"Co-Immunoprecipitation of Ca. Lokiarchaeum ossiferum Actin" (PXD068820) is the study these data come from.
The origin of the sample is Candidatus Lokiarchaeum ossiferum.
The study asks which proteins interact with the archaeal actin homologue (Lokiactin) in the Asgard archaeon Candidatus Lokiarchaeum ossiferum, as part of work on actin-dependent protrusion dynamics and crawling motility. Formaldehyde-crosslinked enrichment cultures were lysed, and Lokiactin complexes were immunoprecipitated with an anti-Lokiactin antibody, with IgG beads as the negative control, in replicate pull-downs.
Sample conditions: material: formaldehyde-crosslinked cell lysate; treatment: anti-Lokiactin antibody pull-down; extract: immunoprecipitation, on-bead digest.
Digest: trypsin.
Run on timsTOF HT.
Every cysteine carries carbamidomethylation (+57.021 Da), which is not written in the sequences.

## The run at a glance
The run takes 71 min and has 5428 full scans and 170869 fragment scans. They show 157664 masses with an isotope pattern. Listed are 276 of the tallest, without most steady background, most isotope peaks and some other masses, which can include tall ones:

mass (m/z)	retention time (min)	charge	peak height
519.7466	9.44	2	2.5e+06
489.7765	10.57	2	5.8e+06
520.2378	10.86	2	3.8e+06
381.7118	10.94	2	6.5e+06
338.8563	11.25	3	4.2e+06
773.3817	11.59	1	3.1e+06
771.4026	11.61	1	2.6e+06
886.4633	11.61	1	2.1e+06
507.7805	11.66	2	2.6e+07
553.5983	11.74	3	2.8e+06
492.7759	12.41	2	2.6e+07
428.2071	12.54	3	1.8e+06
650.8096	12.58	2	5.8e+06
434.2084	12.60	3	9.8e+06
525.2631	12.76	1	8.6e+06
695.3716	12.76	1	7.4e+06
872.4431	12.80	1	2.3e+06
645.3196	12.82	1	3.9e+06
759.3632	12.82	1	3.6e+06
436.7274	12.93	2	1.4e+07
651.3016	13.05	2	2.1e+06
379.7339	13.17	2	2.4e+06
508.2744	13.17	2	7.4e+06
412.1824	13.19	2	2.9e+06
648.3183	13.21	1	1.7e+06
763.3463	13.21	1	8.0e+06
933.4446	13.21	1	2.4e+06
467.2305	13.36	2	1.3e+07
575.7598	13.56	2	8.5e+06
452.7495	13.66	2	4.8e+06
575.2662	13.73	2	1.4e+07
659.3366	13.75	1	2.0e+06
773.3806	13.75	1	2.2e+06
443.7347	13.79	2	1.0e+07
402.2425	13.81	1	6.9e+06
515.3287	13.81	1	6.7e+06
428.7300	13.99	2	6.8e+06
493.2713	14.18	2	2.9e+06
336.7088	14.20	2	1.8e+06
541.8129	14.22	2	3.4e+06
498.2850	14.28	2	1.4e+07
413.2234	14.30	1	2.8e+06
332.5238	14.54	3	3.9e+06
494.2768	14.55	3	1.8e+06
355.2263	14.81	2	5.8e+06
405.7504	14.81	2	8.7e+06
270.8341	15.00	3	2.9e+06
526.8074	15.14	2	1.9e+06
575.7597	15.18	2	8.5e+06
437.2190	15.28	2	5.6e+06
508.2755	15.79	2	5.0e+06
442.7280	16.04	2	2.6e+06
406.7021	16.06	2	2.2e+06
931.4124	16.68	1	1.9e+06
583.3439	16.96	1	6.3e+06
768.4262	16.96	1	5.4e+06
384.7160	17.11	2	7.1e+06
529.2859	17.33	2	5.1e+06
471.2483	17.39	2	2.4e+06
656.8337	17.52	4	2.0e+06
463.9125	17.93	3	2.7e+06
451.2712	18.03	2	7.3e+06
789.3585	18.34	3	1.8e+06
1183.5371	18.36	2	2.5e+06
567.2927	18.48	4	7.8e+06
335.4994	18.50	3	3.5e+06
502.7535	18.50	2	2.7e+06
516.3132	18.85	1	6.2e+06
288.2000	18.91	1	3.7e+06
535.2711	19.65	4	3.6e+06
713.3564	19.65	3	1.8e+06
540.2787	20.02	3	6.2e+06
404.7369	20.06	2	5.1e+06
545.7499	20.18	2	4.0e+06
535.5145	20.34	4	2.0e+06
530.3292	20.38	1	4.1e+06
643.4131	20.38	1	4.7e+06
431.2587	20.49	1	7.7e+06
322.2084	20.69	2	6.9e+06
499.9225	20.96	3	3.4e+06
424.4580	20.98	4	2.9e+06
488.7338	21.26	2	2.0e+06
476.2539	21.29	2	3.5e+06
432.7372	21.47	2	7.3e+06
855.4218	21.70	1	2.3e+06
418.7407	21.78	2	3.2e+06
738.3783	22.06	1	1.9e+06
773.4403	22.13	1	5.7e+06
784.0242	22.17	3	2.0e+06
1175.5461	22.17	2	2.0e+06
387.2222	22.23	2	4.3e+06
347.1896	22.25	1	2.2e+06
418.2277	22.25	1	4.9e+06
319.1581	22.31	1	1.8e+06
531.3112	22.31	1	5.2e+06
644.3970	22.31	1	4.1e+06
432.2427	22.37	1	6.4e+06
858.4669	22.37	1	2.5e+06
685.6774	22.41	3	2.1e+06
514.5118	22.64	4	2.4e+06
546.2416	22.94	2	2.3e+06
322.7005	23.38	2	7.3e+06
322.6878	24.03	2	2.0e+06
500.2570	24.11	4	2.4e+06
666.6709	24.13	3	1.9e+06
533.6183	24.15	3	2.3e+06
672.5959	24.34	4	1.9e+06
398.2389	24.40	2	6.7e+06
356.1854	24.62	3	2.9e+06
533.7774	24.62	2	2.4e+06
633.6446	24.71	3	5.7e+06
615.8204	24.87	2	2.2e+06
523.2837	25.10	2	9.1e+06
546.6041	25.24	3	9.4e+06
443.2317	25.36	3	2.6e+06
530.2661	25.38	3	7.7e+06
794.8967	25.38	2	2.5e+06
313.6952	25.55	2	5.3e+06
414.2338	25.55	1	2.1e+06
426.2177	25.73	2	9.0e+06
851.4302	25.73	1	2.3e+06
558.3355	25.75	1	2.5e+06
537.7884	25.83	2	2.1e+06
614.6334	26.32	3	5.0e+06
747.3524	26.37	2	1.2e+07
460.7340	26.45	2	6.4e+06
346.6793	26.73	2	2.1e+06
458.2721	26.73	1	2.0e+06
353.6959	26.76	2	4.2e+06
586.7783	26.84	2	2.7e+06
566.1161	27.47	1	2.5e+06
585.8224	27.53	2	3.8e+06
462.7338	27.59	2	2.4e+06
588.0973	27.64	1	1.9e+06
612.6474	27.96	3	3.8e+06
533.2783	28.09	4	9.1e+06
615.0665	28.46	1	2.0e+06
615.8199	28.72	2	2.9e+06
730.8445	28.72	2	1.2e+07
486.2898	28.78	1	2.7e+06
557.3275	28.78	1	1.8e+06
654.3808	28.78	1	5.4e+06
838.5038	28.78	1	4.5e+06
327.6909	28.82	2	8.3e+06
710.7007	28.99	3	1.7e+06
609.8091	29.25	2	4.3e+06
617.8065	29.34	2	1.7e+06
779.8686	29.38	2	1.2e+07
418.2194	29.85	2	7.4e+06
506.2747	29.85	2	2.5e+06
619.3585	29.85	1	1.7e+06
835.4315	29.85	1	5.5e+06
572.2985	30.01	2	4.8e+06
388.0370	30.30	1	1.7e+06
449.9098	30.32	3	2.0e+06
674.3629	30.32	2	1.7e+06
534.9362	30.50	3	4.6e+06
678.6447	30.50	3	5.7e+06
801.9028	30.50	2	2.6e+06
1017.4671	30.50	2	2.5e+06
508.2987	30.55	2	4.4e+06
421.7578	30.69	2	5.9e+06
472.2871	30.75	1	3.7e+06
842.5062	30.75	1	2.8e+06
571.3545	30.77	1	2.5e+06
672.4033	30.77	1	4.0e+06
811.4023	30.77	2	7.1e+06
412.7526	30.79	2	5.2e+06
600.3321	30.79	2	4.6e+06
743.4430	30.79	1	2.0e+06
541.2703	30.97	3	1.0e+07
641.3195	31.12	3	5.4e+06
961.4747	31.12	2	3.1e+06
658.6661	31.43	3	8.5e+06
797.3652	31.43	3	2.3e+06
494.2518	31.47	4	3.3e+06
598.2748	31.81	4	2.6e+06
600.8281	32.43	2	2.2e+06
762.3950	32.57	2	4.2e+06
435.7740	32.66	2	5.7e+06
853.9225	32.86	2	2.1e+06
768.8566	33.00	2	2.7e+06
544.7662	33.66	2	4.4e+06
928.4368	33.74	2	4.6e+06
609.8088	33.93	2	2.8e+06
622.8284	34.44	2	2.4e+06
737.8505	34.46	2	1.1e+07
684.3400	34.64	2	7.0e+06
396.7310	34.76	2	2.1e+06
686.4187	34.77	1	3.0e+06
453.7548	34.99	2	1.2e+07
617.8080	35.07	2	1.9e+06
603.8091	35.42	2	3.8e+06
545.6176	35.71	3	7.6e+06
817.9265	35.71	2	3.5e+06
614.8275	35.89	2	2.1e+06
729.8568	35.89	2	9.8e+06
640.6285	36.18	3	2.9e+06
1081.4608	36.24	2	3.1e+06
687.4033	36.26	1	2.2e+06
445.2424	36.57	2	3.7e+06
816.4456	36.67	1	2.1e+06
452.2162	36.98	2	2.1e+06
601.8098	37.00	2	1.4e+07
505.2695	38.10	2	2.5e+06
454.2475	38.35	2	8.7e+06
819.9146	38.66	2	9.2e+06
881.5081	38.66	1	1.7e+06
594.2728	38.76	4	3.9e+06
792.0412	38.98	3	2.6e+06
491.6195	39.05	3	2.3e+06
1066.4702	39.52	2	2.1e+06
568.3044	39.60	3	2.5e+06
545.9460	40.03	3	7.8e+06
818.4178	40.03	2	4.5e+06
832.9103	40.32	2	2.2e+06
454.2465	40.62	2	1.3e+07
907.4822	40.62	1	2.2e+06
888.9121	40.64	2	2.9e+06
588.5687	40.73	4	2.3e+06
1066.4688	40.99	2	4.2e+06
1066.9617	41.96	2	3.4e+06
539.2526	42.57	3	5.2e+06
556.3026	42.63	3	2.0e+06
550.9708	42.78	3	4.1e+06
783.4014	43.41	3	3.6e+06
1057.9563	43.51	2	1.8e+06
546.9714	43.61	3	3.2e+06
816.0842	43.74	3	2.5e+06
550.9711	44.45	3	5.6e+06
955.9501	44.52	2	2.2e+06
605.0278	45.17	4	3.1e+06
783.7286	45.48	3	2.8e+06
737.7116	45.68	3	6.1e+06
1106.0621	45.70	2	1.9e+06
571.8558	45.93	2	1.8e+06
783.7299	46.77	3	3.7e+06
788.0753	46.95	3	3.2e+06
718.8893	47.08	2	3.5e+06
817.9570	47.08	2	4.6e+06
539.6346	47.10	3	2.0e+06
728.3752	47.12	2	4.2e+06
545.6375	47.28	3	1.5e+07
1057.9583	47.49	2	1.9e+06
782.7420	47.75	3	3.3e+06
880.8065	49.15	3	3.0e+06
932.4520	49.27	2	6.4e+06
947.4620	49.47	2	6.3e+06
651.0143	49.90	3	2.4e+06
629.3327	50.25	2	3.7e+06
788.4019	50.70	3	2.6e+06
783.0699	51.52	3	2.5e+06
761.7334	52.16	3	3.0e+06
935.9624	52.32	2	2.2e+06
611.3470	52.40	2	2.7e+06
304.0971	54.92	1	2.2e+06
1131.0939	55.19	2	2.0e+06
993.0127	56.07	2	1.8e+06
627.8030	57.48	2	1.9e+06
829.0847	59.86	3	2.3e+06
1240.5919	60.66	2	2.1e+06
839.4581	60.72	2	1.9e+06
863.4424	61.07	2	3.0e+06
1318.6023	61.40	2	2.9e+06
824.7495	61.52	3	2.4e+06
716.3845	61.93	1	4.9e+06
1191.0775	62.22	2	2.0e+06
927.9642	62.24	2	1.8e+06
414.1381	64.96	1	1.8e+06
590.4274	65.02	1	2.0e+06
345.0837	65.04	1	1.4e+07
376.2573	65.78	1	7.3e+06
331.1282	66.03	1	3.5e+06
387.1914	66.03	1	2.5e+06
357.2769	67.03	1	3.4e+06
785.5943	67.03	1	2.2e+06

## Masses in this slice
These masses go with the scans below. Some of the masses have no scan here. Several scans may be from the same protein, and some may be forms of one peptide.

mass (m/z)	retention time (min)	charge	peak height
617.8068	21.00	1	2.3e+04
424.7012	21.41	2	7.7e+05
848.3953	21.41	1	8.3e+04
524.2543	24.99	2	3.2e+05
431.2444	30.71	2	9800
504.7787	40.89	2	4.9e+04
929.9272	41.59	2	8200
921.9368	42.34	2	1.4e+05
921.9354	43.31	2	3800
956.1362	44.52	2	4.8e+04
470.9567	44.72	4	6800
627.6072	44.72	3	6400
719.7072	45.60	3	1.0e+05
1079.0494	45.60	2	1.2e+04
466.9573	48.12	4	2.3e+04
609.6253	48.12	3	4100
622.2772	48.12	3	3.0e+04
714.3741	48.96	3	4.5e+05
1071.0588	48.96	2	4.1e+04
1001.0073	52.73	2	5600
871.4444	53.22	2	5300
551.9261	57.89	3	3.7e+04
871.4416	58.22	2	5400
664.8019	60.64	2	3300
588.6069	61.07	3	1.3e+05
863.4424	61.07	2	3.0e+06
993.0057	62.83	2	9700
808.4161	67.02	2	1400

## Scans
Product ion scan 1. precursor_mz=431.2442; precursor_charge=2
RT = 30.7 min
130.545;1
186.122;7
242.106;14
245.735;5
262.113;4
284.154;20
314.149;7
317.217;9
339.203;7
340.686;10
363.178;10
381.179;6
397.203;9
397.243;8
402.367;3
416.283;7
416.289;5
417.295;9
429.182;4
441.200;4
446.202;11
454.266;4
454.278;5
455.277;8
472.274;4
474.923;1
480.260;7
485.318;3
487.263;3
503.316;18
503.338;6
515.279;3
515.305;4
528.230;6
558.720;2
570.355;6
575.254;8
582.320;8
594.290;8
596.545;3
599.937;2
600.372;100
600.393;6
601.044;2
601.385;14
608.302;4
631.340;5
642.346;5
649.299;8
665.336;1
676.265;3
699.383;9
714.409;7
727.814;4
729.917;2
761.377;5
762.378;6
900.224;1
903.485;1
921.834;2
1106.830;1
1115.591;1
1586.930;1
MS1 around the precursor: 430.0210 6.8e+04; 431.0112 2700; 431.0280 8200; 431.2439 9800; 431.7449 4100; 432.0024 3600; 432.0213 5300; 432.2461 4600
Annotation:
186.122 → y2-H2O
317.217 → y3
397.243 → int. PSVI
416.289 → y4
429.182 → b4-NH3
446.202 → b4
454.266 → int. PSVIG
503.316 → y5
600.372 → y6
714.409 → y7
Putative IDs:
1. FNPSVIGK | confident
Source protein: Actin, cytoplasmic 2 (NEF87_003313, A0ABY6HUK8)

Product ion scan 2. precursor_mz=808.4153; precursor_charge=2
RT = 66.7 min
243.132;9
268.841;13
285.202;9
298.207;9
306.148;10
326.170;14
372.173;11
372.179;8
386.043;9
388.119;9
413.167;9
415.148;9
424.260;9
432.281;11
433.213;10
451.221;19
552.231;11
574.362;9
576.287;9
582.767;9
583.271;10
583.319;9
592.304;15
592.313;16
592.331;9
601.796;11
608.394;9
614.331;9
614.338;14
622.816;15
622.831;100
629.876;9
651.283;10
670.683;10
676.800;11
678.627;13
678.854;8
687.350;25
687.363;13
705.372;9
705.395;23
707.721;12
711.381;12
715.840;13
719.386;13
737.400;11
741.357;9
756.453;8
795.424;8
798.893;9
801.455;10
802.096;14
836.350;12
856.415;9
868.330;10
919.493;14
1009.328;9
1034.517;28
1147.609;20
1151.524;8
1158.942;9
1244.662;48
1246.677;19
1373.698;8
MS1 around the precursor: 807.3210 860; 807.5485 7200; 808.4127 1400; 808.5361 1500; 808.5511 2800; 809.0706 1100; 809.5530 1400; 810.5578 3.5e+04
Annotation:
243.132 → b2
326.170 → int. PLD
372.179 → b3
432.281 → y4
451.221 → b4-H2O
592.313 → y5
622.831 → y11 2+
687.350 → y12 2+
705.395 → y6
919.493 → y8
1034.517 → y9
1147.609 → y10
1244.662 → y11
1373.698 → y12
Putative IDs:
1. ELEPLDDVICTAIK | confident
Source protein: Actin, cytoplasmic 2 (NEF87_003313, A0ABY6HUK8)

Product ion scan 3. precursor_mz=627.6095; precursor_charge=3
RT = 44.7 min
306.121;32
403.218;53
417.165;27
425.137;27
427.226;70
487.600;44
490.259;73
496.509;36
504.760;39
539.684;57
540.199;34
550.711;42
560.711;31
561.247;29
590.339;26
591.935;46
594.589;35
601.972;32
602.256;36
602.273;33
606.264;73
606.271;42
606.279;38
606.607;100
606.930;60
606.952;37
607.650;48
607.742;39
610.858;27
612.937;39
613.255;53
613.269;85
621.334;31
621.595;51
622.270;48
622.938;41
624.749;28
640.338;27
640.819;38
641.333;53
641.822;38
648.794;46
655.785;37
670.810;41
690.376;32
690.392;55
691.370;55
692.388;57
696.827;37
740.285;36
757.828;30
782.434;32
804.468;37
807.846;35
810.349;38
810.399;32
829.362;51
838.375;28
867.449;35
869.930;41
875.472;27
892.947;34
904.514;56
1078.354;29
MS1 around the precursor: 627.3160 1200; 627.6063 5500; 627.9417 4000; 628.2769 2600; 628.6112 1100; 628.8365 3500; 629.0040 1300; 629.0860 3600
Annotation:
490.259 → y4
606.271 → prec-CH4SO 3+
613.269 → y11-H2O 2+
621.595 → prec-H2O 3+
622.270 → y11 2+
670.810 → y12 2+
690.376 → y6
904.514 → y8
1078.354 → b9
Putative IDs:
1. VYMM[+15.9949]PDGETITVSVER, carrying a calcium ion in place of two protons (+37.947 Da) at an undetermined site | doubtful
2. VYM[+15.9949]MPDGETITVSVER with a calcium ion in place of two protons (+37.947 Da) (unlocalised) | doubtful
The doubt is over which residue is modified.
Source protein: Actin, cytoplasmic 2 (NEF87_003313, A0ABY6HUK8), if the peptide is right

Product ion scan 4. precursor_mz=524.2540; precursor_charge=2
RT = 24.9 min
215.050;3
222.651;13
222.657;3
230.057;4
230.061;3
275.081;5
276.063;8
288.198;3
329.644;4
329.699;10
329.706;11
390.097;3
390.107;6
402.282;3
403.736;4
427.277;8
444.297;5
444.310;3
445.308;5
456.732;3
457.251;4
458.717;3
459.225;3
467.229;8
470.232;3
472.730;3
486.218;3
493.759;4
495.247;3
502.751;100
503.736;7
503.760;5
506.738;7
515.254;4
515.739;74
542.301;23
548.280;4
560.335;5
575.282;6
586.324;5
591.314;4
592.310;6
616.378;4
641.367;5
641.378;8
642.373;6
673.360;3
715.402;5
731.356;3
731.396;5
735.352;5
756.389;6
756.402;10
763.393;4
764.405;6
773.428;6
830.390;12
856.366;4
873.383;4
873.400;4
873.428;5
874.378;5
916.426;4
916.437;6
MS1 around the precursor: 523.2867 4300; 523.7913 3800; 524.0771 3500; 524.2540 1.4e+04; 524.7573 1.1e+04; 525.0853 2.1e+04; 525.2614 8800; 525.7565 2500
Annotation:
275.081 → b2
329.706 → y5 2+
390.107 → b3
427.277 → y3-NH3
444.310 → y3
458.717 → y7-NH3 2+
467.229 → y7 2+
515.254 → prec-H2O 2+
515.739 → prec-NH3 2+
542.301 → y4-NH3
641.378 → y5-NH3
756.402 → y6-NH3
773.428 → y6
856.366 → b7-NH3
873.383 → b7
916.426 → y7-NH3
Putative IDs:
1. [+43.0058]-ACDVDLRR | fairly confident
Source protein: Actin, cytoplasmic 2 (NEF87_003313, A0ABY6HUK8)

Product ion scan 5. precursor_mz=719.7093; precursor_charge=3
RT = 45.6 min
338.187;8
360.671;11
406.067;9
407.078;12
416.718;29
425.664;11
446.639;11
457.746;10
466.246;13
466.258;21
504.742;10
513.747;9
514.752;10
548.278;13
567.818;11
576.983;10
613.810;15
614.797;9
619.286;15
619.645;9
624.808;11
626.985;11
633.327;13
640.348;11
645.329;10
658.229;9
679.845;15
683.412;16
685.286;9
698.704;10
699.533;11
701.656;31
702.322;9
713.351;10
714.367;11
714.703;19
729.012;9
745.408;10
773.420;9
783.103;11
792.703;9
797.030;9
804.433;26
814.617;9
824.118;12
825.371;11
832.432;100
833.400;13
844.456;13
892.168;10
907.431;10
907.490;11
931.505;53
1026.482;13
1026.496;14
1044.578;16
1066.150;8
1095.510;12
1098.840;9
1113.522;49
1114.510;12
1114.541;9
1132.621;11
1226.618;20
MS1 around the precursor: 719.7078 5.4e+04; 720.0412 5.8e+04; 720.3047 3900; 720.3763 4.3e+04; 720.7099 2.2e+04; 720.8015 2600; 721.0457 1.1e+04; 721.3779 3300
Annotation:
416.718 → b7 2+
457.746 → b8-NH3 2+
466.258 → b8 2+
504.742 → y10-H2O 2+
513.747 → y10 2+
548.278 → b4
613.810 → y12 2+
702.322 → b6-NH3
804.433 → a7
832.432 → b7
931.505 → b8
1026.496 → y10
1044.578 → b9
1095.510 → y11-H2O
1113.522 → y11
1226.618 → y12
Putative IDs:
1. RDLYGNIVLSGGSTM[+15.9949]YPGLK | fairly confident
Source protein: Actin, cytoplasmic 2 (NEF87_003313, A0ABY6HUK8)

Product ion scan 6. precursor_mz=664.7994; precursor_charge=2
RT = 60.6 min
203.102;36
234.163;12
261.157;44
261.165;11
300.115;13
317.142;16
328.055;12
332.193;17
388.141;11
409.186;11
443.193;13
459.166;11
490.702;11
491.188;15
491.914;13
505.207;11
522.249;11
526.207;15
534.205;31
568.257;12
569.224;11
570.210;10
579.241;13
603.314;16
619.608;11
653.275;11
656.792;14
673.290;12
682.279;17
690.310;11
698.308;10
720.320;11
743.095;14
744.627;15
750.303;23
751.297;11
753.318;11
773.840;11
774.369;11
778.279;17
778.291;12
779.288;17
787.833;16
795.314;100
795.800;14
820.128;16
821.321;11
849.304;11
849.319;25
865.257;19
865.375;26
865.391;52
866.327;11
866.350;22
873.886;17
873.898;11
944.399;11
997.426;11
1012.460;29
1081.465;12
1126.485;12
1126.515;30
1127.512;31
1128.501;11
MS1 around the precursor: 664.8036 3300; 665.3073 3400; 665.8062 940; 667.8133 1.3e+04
Annotation:
203.102 → y2
261.157 → b2
300.115 → y3-NH3
317.142 → y3
332.193 → b3
409.186 → int. FFN
534.205 → int. PECF
795.314 → int. PECFFN
865.391 → b7
997.426 → y8
1012.460 → b8
1126.515 → b9
1127.512 → b9 isotope
Putative IDs:
1. FLAPECFFNPS | fairly confident
Source protein: Actin, cytoplasmic 2 (NEF87_003313, A0ABY6HUK8)

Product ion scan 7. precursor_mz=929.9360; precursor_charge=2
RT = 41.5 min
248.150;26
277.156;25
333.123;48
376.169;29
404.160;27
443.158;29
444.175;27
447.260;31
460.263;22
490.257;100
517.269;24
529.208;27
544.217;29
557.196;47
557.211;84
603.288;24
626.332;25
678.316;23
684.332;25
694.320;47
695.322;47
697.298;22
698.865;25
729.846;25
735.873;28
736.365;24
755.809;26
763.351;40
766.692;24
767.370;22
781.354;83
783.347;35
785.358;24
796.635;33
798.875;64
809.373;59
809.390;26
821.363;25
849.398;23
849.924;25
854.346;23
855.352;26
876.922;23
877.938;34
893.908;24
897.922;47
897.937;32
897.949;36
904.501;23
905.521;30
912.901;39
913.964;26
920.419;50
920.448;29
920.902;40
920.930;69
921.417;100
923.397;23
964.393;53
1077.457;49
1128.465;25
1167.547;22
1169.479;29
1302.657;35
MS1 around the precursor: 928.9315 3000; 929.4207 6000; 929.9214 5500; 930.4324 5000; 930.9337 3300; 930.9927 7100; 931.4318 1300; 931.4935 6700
Annotation:
376.169 → b3-H2O
490.257 → y4
557.211 → b4
798.875 → y14 2+
904.501 → y8
920.930 → prec-H2O 2+
921.417 → prec-NH3 2+
1169.479 → b10
1302.657 → y12
Putative IDs:
1. VYMM[+31.9898]PDGETITVSVER | doubtful
Source protein: Actin, cytoplasmic 2 (NEF87_003313, A0ABY6HUK8), if the peptide is right

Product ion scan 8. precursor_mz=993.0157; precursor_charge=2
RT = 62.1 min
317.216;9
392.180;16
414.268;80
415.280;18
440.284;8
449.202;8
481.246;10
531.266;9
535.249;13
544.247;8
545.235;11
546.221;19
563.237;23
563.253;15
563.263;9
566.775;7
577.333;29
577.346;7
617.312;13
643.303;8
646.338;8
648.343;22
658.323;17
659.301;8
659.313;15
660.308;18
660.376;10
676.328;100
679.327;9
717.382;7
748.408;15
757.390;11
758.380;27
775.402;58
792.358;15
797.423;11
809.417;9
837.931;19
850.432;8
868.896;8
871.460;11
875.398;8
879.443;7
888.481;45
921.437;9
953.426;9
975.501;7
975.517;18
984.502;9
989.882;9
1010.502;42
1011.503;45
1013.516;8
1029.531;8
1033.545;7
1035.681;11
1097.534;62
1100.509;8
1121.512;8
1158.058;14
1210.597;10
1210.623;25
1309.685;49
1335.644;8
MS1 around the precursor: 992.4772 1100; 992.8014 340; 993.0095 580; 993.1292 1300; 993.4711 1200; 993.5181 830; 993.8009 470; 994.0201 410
Annotation:
317.216 → y3
392.180 → b3
414.268 → y4
440.284 → int. NIVL
449.202 → b4
535.249 → a5
545.235 → b5-H2O
546.221 → b5-NH3
563.253 → b5
577.333 → y5
646.338 → y13-H2O 2+
658.323 → b6-H2O
659.301 → b6-NH3
676.328 → b6
757.390 → b7-H2O
758.380 → b7-NH3
775.402 → b7
797.423 → y16 2+
809.417 → y7
871.460 → b8-NH3
879.443 → y8-NH3
888.481 → b8
975.517 → b9
984.502 → prec-NH3 2+
1010.502 → y10
1011.503 → y10 isotope
1097.534 → y11
1210.623 → y12
1309.685 → y13
Putative IDs:
1. DLYGNIVLSGGSTMYPGLK | confident
Source protein: Actin, cytoplasmic 2 (NEF87_003313, A0ABY6HUK8)

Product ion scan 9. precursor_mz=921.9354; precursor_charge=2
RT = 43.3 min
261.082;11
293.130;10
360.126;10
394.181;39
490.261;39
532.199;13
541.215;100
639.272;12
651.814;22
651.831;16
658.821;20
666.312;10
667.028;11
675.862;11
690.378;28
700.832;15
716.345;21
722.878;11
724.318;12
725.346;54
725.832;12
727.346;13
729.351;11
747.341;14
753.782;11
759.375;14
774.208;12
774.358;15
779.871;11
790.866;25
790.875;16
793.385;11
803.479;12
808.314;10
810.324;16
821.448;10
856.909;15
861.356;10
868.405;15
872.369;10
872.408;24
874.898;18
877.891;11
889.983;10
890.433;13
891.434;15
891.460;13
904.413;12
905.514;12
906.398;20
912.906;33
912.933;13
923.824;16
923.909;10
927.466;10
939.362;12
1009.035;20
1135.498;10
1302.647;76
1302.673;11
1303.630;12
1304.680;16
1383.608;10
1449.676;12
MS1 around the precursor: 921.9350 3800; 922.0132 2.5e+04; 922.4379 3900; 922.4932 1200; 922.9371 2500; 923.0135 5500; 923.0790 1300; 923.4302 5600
Annotation:
394.181 → b3
490.261 → y4
541.215 → b4
651.831 → y12 2+
690.378 → y6
716.345 → y13-H2O 2+
725.346 → y13 2+
790.866 → y14 2+
810.324 → b7
872.408 → y15 2+
912.933 → prec-H2O 2+
939.362 → b8
1135.498 → b10-H2O
1302.647 → y12
1449.676 → y13
Putative IDs:
1. VYMM[+15.9949]PDGETITVSVER | confident
Source protein: Actin, cytoplasmic 2 (NEF87_003313, A0ABY6HUK8)

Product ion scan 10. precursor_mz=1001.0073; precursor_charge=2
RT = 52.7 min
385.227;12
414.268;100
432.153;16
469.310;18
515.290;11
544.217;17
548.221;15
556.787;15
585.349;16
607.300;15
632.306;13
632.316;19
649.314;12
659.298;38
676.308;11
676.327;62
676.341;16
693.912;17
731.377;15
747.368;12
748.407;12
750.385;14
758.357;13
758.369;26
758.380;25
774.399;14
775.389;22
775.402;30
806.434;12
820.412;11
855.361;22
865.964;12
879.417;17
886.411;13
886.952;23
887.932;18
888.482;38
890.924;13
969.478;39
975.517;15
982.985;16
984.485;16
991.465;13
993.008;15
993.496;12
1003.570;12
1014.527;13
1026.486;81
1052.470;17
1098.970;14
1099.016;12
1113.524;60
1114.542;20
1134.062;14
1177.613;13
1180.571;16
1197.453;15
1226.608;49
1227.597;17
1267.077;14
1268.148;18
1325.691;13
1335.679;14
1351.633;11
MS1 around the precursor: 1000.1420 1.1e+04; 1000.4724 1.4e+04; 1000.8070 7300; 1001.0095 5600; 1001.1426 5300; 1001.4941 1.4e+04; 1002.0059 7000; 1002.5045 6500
Against scan 8, this peptide measures about 15.98 Da heavier. Shared peaks include that scan's b6, b7, b8, b9 and y4. Shifted by that mass: that scan's y10 to 1026.486, y11 to 1113.524, y12 to 1226.608, y13 to 1325.691.
Annotation:
414.268 → y4
659.298 → b6-NH3
676.327 → b6
758.369 → b7-NH3
775.402 → b7
886.952 → y17 2+
888.482 → b8
969.478 → y9
975.517 → b9
1014.527 → b10-H2O
1026.486 → y10
1113.524 → y11
1226.608 → y12
1325.691 → y13
Putative IDs:
1. DLYGNIVLSGGSTM[+15.9949]YPGLK | fairly confident
Source protein: Actin, cytoplasmic 2 (NEF87_003313, A0ABY6HUK8)

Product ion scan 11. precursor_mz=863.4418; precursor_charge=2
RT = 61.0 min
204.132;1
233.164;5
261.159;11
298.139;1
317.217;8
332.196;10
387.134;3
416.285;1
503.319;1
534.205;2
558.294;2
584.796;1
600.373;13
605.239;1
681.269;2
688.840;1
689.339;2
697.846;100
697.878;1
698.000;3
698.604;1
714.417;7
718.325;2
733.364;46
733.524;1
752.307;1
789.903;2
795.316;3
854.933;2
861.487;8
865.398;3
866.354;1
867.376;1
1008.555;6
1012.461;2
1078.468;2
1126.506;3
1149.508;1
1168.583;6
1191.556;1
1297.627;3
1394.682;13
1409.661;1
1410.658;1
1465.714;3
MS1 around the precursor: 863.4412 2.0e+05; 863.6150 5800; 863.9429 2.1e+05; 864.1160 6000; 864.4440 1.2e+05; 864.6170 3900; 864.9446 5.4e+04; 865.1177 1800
Relative to scan 6, this peptide measures about 397.28 Da heavier. Recurring here: that scan's b2, b3, b7, b8 and b9. Shifted by that mass: that scan's y2 to 600.373 (y6 here), y3 to 714.417 (y7 here), y8 to 1394.682 (y12 here).
Annotation:
204.132 → y2
233.164 → a2
261.159 → b2
298.139 → int. APE
317.217 → y3
332.196 → b3
387.134 → int. PEC
416.285 → y4
503.319 → y5
534.205 → int. PECF
558.294 → b5
584.796 → y10 2+
600.373 → y6
681.269 → int. PECFF
688.840 → y12-H2O 2+
689.339 → y12-H2O 2+ isotope
697.846 → y12 2+
714.417 → y7
718.325 → b6
733.364 → y13 2+
789.903 → y14 2+
795.316 → int. PECFFN
854.933 → prec-NH3 2+
861.487 → y8
865.398 → b7
1008.555 → y9
1012.461 → b8
1126.506 → b9
1168.583 → y10
1297.627 → y11
1394.682 → y12
1409.661 → b12
1410.658 → b12 isotope
1465.714 → y13
Putative IDs:
1. FLAPECFFNPSVIGK | confident
Source protein: Actin, cytoplasmic 2 (NEF87_003313, A0ABY6HUK8)

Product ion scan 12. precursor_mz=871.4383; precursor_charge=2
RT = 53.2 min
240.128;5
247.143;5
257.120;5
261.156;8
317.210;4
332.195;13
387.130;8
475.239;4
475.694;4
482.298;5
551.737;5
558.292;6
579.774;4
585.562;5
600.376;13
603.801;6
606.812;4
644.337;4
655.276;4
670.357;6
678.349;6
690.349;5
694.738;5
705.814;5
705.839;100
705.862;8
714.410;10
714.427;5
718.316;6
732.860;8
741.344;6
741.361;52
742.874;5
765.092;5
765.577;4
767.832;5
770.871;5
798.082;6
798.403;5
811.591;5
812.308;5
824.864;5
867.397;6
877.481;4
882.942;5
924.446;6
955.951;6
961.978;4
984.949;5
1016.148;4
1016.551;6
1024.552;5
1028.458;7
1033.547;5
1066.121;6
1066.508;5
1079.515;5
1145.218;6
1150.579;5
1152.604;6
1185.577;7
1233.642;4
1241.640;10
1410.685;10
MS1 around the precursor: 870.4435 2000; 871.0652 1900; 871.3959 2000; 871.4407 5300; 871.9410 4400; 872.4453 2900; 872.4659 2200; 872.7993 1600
Annotation: -
Putative IDs: no confident match

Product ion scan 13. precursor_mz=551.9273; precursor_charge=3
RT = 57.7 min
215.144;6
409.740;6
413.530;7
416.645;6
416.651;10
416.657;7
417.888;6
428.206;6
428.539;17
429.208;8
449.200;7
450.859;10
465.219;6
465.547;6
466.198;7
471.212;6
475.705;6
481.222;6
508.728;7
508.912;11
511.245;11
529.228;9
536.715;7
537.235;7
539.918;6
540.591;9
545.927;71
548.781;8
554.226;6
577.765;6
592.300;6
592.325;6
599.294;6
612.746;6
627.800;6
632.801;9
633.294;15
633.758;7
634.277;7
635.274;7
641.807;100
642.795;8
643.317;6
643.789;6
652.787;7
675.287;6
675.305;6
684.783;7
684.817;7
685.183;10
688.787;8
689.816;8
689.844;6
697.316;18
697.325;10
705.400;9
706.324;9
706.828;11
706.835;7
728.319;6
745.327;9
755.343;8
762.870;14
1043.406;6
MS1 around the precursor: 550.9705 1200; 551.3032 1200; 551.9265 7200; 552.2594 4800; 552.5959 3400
Annotation:
428.206 → y11 3+
508.912 → y13 3+
545.927 → prec-H2O 3+
632.801 → y11-H2O 2+
633.294 → y11-NH3 2+
641.807 → y11 2+
697.325 → y12-H2O 2+
705.400 → y6
706.324 → y12 2+
706.828 → y12 2+ isotope
762.870 → y13 2+
Putative IDs:
1. ELEPLDDVICTAIK + a calcium ion in place of two protons (+37.947 Da) (site open) | doubtful
Source protein: Actin, cytoplasmic 2 (NEF87_003313, A0ABY6HUK8), if the peptide is right

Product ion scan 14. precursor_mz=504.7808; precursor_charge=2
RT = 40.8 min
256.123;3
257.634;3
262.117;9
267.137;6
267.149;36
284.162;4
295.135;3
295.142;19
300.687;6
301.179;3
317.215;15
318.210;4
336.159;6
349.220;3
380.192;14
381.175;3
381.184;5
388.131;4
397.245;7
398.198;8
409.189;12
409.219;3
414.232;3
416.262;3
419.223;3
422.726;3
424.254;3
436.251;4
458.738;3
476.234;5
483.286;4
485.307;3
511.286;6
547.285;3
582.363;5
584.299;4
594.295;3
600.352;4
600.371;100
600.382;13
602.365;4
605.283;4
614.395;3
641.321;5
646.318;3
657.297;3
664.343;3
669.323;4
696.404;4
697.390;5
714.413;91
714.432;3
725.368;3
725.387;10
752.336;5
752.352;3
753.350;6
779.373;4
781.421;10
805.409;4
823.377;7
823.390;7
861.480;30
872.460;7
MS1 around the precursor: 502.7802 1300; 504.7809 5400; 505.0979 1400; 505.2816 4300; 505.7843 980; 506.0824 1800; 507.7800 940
Relative to scan 1, this peptide measures about 147.07 Da heavier. Shared peaks include that scan's y3, y6 and y7.
Annotation:
262.117 → int. FN
267.149 → a2
295.142 → b2
300.687 → y6 2+
317.215 → y3
397.245 → int. PSVI
398.198 → int. NPSV
409.189 → b3
422.726 → y8-NH3 2+
485.307 → y5-H2O
582.363 → y6-H2O
600.371 → y6
696.404 → y7-H2O
697.390 → y7-NH3
714.413 → y7
805.409 → b7
861.480 → y8
Putative IDs:
1. FFNPSVIGK | confident
Source protein: Actin, cytoplasmic 2 (NEF87_003313, A0ABY6HUK8)

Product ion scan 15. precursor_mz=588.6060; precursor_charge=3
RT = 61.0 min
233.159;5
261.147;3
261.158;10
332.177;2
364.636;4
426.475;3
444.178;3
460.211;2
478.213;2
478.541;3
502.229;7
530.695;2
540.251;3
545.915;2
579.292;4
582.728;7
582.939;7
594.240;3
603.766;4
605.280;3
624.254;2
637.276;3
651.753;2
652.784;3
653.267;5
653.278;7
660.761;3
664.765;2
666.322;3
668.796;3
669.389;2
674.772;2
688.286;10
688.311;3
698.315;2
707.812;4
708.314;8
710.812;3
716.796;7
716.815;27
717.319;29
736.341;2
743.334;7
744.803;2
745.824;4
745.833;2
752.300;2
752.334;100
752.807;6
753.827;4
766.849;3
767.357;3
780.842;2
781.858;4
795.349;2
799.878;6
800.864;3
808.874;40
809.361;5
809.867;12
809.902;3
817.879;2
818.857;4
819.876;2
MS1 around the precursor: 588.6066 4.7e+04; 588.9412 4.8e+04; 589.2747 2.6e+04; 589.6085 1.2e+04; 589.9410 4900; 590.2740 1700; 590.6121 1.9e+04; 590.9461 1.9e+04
Annotation: -
Putative IDs: not identified

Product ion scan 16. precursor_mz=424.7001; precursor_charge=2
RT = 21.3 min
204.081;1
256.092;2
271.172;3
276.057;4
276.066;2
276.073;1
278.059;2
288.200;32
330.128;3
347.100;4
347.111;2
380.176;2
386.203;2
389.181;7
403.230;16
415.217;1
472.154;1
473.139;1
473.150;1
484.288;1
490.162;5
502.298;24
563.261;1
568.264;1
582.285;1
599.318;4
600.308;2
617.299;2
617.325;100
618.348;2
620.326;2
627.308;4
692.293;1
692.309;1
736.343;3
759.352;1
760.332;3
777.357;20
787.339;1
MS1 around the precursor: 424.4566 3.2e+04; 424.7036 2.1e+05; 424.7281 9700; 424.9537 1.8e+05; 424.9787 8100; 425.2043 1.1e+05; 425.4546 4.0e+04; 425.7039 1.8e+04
Annotation:
204.081 → a2
276.066 → int. CD
288.200 → y2
330.128 → int. DVD
347.100 → b3
380.176 → y6-H2O 2+
386.203 → y3-NH3
389.181 → y6 2+
403.230 → y3
484.288 → y4-H2O
490.162 → int. CDVD
502.298 → y4
599.318 → y5-H2O
617.325 → y5
759.352 → y6-H2O
760.332 → y6-NH3
777.357 → y6
Putative IDs:
1. ACDVDLR | confident
Source protein: Actin, cytoplasmic 2 (NEF87_003313, A0ABY6HUK8)

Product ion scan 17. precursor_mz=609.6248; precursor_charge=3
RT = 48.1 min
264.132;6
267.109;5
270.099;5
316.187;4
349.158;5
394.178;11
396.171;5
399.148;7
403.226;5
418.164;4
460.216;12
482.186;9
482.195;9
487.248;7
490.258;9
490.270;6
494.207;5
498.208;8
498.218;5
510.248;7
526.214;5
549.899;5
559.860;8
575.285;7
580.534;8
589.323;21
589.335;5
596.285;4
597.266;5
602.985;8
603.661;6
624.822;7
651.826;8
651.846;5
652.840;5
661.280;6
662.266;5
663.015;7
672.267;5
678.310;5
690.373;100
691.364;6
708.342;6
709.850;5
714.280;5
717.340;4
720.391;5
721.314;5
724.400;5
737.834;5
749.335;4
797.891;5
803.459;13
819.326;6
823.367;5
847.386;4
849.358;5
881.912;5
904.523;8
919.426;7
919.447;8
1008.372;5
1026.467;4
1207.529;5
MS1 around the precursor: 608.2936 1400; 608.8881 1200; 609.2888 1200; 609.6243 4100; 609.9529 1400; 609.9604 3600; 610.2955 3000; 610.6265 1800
Against scan 9, this peptide measures about 16.00 Da lighter. Shared peaks include scan 9's b3, y4, y6 and y12 2+. Moved by the same mass, divided by the ion's charge: scan 9's y13 2+ to 717.340.
Annotation:
316.187 → int. TIT
394.178 → b3
399.148 → int. PDGE
403.226 → y3
490.258 → y4
589.335 → y5
651.826 → y12 2+
690.373 → y6
708.342 → y13-H2O 2+
717.340 → y13 2+
803.459 → y7
Putative IDs:
1. VYMMPDGETITVSVER | confident
Source protein: Actin, cytoplasmic 2 (NEF87_003313, A0ABY6HUK8)

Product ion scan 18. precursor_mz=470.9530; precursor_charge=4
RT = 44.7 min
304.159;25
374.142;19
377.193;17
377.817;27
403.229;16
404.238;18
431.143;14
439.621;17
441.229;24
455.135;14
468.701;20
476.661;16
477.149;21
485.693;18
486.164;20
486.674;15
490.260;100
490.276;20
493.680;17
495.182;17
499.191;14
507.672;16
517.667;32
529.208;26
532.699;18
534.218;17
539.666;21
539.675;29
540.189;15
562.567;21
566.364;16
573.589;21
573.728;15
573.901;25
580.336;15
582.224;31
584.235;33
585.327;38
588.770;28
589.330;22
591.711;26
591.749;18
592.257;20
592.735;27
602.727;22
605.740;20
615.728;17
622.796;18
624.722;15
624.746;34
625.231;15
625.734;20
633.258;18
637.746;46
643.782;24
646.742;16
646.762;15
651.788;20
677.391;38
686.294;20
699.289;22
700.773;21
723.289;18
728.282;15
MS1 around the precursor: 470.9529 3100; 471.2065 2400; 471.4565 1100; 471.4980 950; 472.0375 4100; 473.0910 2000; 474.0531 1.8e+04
Annotation:
304.159 → y2
403.229 → y3
490.260 → y4
589.330 → y5
Putative IDs:
1. VYMM[+15.9949]PDGETITVSVER with a calcium ion in place of two protons (+37.947 Da) (unlocalised) | doubtful
2. VYM[+15.9949]MPDGETITVSVER with a calcium ion in place of two protons (+37.947 Da); the site is not settled | doubtful
The doubt is over which residue is modified.
Source protein: Actin, cytoplasmic 2 (NEF87_003313, A0ABY6HUK8), if the peptide is right

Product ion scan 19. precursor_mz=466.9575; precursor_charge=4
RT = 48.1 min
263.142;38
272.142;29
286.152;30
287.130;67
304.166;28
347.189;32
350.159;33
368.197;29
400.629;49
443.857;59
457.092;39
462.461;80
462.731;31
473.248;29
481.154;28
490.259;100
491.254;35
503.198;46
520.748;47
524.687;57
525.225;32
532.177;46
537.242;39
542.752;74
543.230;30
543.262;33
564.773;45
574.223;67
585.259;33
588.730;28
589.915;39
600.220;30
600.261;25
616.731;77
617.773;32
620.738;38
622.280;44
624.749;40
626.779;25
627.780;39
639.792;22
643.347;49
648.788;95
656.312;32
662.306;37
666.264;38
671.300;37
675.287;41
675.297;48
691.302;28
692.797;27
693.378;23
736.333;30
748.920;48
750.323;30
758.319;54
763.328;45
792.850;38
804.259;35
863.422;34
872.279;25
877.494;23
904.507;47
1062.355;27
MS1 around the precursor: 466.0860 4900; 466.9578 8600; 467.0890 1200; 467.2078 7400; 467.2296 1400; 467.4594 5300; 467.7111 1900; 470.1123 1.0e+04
Annotation:
263.142 → b2
286.152 → y2-H2O
287.130 → y2-NH3
304.166 → y2
462.461 → prec-H2O 4+
473.248 → y4-NH3
490.259 → y4
525.225 → b4
564.773 → y10 2+
622.280 → b5
662.306 → y12-NH3 2+
736.333 → y13 2+
792.850 → y14-H2O 2+
904.507 → y8
1062.355 → b9
Putative IDs:
1. VYMMPDGETITVSVER with a calcium ion in place of two protons (+37.947 Da); the site is not settled | fairly confident
Source protein: Actin, cytoplasmic 2 (NEF87_003313, A0ABY6HUK8)

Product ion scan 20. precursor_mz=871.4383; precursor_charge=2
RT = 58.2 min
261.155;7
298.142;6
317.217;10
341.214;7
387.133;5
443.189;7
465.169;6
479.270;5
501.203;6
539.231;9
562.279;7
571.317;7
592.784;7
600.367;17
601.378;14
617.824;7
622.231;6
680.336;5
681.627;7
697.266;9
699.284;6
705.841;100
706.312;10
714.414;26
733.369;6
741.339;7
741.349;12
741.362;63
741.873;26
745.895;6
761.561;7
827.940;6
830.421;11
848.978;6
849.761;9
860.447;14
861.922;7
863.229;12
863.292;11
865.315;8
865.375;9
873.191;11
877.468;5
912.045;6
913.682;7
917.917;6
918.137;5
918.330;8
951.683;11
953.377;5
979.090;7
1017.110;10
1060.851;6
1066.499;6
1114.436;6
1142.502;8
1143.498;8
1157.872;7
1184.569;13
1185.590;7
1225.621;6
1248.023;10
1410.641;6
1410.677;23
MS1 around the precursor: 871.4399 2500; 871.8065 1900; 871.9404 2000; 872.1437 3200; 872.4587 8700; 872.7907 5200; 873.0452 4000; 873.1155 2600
Annotation: -
Putative IDs: unknown

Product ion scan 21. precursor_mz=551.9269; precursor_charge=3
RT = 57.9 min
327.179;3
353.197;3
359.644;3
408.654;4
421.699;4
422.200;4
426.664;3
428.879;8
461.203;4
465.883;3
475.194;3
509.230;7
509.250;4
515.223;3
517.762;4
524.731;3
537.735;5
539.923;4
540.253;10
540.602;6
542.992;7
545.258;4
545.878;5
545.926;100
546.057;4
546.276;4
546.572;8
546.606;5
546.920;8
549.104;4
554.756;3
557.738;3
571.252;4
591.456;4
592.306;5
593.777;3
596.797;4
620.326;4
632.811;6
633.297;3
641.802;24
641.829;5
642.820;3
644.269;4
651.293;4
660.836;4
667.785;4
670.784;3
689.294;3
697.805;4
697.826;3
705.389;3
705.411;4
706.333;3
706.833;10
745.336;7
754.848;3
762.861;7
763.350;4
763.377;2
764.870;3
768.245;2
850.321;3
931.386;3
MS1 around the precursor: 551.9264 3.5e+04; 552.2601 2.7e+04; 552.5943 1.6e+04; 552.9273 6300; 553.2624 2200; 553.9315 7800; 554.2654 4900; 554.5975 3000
Annotation:
353.197 → y6 2+
545.926 → prec-H2O 3+
592.306 → y5
632.811 → y11-H2O 2+
633.297 → y11-NH3 2+
641.802 → y11 2+
697.805 → y12-NH3 2+
705.389 → y6
706.333 → y12 2+
762.861 → y13 2+
850.321 → b7
931.386 → b8-H2O
Putative IDs:
1. ELEPLDDVICTAIK + a calcium ion in place of two protons (+37.947 Da) (site open) | doubtful
Source protein: Actin, cytoplasmic 2 (NEF87_003313, A0ABY6HUK8), if the peptide is right

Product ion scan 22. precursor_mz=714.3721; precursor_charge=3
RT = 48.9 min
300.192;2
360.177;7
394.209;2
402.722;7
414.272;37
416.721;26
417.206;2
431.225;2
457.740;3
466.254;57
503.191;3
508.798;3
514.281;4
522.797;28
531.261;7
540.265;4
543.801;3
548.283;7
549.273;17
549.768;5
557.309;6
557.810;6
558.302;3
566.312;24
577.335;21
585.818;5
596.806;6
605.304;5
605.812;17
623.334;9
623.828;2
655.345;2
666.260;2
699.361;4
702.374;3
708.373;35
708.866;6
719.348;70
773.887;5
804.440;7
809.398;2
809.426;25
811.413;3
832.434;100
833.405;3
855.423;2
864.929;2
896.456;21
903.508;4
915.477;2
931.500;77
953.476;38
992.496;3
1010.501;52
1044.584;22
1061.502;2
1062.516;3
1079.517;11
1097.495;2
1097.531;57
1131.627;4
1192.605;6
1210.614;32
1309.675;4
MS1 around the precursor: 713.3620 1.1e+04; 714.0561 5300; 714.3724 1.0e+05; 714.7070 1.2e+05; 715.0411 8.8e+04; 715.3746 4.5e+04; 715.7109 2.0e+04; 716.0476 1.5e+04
Compared with scan 5, this peptide measures about 16.01 Da lighter. The peaks in common include scan 5's b4, b7, b7 2+, b8, b8 2+ and b9. Moved by the same mass, divided by the ion's charge: scan 5's y10 to 1010.501, y11 to 1097.531, y12 to 1210.614, y12 2+ to 605.812.
Annotation:
300.192 → y3-NH3
360.177 → b6 2+
414.272 → y4
416.721 → b7 2+
457.740 → b8-NH3 2+
466.254 → b8 2+
514.281 → b9-NH3 2+
522.797 → b9 2+
531.261 → b4-NH3
540.265 → y11-H2O 2+
548.283 → b4
549.273 → y11 2+
557.309 → b10-H2O 2+
557.810 → b10-H2O 2+ isotope
566.312 → b10 2+
577.335 → y5
585.818 → b11-H2O 2+
596.806 → y12-H2O 2+
605.304 → b5
605.812 → y12 2+
623.334 → b12 2+
655.345 → y13 2+
708.373 → y6
708.866 → b14-NH3 2+
719.348 → b6
773.887 → b15-H2O 2+
804.440 → a7
809.426 → y7
832.434 → b7
855.423 → b16-H2O 2+
896.456 → y8
903.508 → a8
931.500 → b8
953.476 → y9
992.496 → y10-H2O
1010.501 → y10
1044.584 → b9
1079.517 → y11-H2O
1097.531 → y11
1131.627 → b10
1192.605 → y12-H2O
1210.614 → y12
1309.675 → y13
Putative IDs:
1. RDLYGNIVLSGGSTMYPGLK | confident
Source protein: Actin, cytoplasmic 2 (NEF87_003313, A0ABY6HUK8)

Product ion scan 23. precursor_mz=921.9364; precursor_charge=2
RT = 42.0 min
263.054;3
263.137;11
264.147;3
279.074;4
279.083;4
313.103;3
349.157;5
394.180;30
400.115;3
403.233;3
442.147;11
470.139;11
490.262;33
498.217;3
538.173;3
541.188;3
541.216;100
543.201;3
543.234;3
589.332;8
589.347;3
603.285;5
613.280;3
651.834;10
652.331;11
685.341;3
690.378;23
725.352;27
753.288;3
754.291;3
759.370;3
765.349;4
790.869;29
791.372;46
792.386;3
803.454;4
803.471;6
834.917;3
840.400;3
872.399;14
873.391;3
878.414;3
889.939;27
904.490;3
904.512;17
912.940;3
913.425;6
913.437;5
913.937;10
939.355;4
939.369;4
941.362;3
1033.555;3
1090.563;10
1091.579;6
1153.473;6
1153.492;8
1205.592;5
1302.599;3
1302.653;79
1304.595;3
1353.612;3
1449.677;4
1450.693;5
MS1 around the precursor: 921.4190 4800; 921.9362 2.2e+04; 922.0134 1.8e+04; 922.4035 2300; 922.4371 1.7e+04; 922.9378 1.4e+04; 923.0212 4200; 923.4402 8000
The same precursor as scan 9. The peaks in common include scan 9's y4, y6, y12, y12 2+, y13, y13 2+, y14 2+ and y15 2+.
Annotation:
263.137 → b2
279.083 → int. MM[+15.9949]
394.180 → b3
403.233 → y3
442.147 → int. YMM[+15.9949]
490.262 → y4
541.216 → b4
589.332 → y5
613.280 → int. PDGETI
651.834 → y12 2+
652.331 → y12 2+ isotope
690.378 → y6
725.352 → y13 2+
753.288 → b6
790.869 → y14 2+
791.372 → y14 2+ isotope
803.454 → y7
840.400 → y15-CH4SO 2+
872.399 → y15 2+
889.939 → prec-CH4SO 2+
904.512 → y8
912.940 → prec-H2O 2+
913.425 → prec-NH3 2+
913.437 → prec-H2O 2+ isotope
913.937 → prec-H2O 2+ 2nd isotope
939.355 → b8
1033.555 → y9
1090.563 → y10
1153.492 → b10
1205.592 → y11
1302.653 → y12
1353.612 → b12
1449.677 → y13
1450.693 → y13 isotope
Putative IDs:
1. VYMM[+15.9949]PDGETITVSVER | confident
Source protein: Actin, cytoplasmic 2 (NEF87_003313, A0ABY6HUK8)

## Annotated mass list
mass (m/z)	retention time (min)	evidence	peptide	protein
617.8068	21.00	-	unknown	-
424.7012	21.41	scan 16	ACDVDLR	Actin, cytoplasmic 2 (A0ABY6HUK8)
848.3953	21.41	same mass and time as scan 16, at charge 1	ACDVDLR	Actin, cytoplasmic 2 (A0ABY6HUK8)
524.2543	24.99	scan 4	[+43.0058]-ACDVDLRR	Actin, cytoplasmic 2 (A0ABY6HUK8)
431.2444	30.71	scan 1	FNPSVIGK	Actin, cytoplasmic 2 (A0ABY6HUK8)
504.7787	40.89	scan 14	FFNPSVIGK	Actin, cytoplasmic 2 (A0ABY6HUK8)
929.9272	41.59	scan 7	VYMM[+31.9898]PDGETITVSVER (only a guess)	Actin, cytoplasmic 2 (A0ABY6HUK8), if the peptide is right
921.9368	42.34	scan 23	VYMM[+15.9949]PDGETITVSVER	Actin, cytoplasmic 2 (A0ABY6HUK8)
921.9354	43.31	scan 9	VYMM[+15.9949]PDGETITVSVER	Actin, cytoplasmic 2 (A0ABY6HUK8)
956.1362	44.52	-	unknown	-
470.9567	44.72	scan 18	VYMM[+15.9949]PDGETITVSVER, carrying a calcium ion in place of two protons (+37.947 Da) at an undetermined site (only a guess)	Actin, cytoplasmic 2 (A0ABY6HUK8), if the peptide is right
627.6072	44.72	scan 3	VYMM[+15.9949]PDGETITVSVER, carrying a calcium ion in place of two protons (+37.947 Da) at an undetermined site (only a guess)	Actin, cytoplasmic 2 (A0ABY6HUK8), if the peptide is right
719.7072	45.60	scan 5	RDLYGNIVLSGGSTM[+15.9949]YPGLK	Actin, cytoplasmic 2 (A0ABY6HUK8)
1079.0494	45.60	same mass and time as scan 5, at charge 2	RDLYGNIVLSGGSTM[+15.9949]YPGLK	Actin, cytoplasmic 2 (A0ABY6HUK8)
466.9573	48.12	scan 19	VYMMPDGETITVSVER with a calcium ion in place of two protons (+37.947 Da); the site is not settled	Actin, cytoplasmic 2 (A0ABY6HUK8)
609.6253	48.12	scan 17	VYMMPDGETITVSVER	Actin, cytoplasmic 2 (A0ABY6HUK8)
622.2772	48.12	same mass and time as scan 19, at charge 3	VYMMPDGETITVSVER plus a calcium ion in place of two protons (+37.947 Da), site not determined	Actin, cytoplasmic 2 (A0ABY6HUK8)
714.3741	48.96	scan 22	RDLYGNIVLSGGSTMYPGLK	Actin, cytoplasmic 2 (A0ABY6HUK8)
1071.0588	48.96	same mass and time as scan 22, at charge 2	RDLYGNIVLSGGSTMYPGLK	Actin, cytoplasmic 2 (A0ABY6HUK8)
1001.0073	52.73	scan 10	DLYGNIVLSGGSTM[+15.9949]YPGLK	Actin, cytoplasmic 2 (A0ABY6HUK8)
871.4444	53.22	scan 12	unknown	-
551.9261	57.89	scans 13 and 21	ELEPLDDVICTAIK plus a calcium ion in place of two protons (+37.947 Da), site not determined (only a guess)	Actin, cytoplasmic 2 (A0ABY6HUK8), if the peptide is right
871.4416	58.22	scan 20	unknown	-
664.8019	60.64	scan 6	FLAPECFFNPS	Actin, cytoplasmic 2 (A0ABY6HUK8)
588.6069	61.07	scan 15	unknown	-
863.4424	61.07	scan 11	FLAPECFFNPSVIGK	Actin, cytoplasmic 2 (A0ABY6HUK8)
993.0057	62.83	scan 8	DLYGNIVLSGGSTMYPGLK	Actin, cytoplasmic 2 (A0ABY6HUK8)
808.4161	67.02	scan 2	ELEPLDDVICTAIK	Actin, cytoplasmic 2 (A0ABY6HUK8)

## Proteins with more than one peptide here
- Scans 1, 2, 4, 5, 6, 8, 9, 10, 11, 14, 16, 17, 19, 22 and 23: 10 peptides of Actin, cytoplasmic 2 (NEF87_003313, A0ABY6HUK8). These scans cover residues 242-313 of its 377 residues. Scans 3, 7, 13, 18 and 21 may belong here too.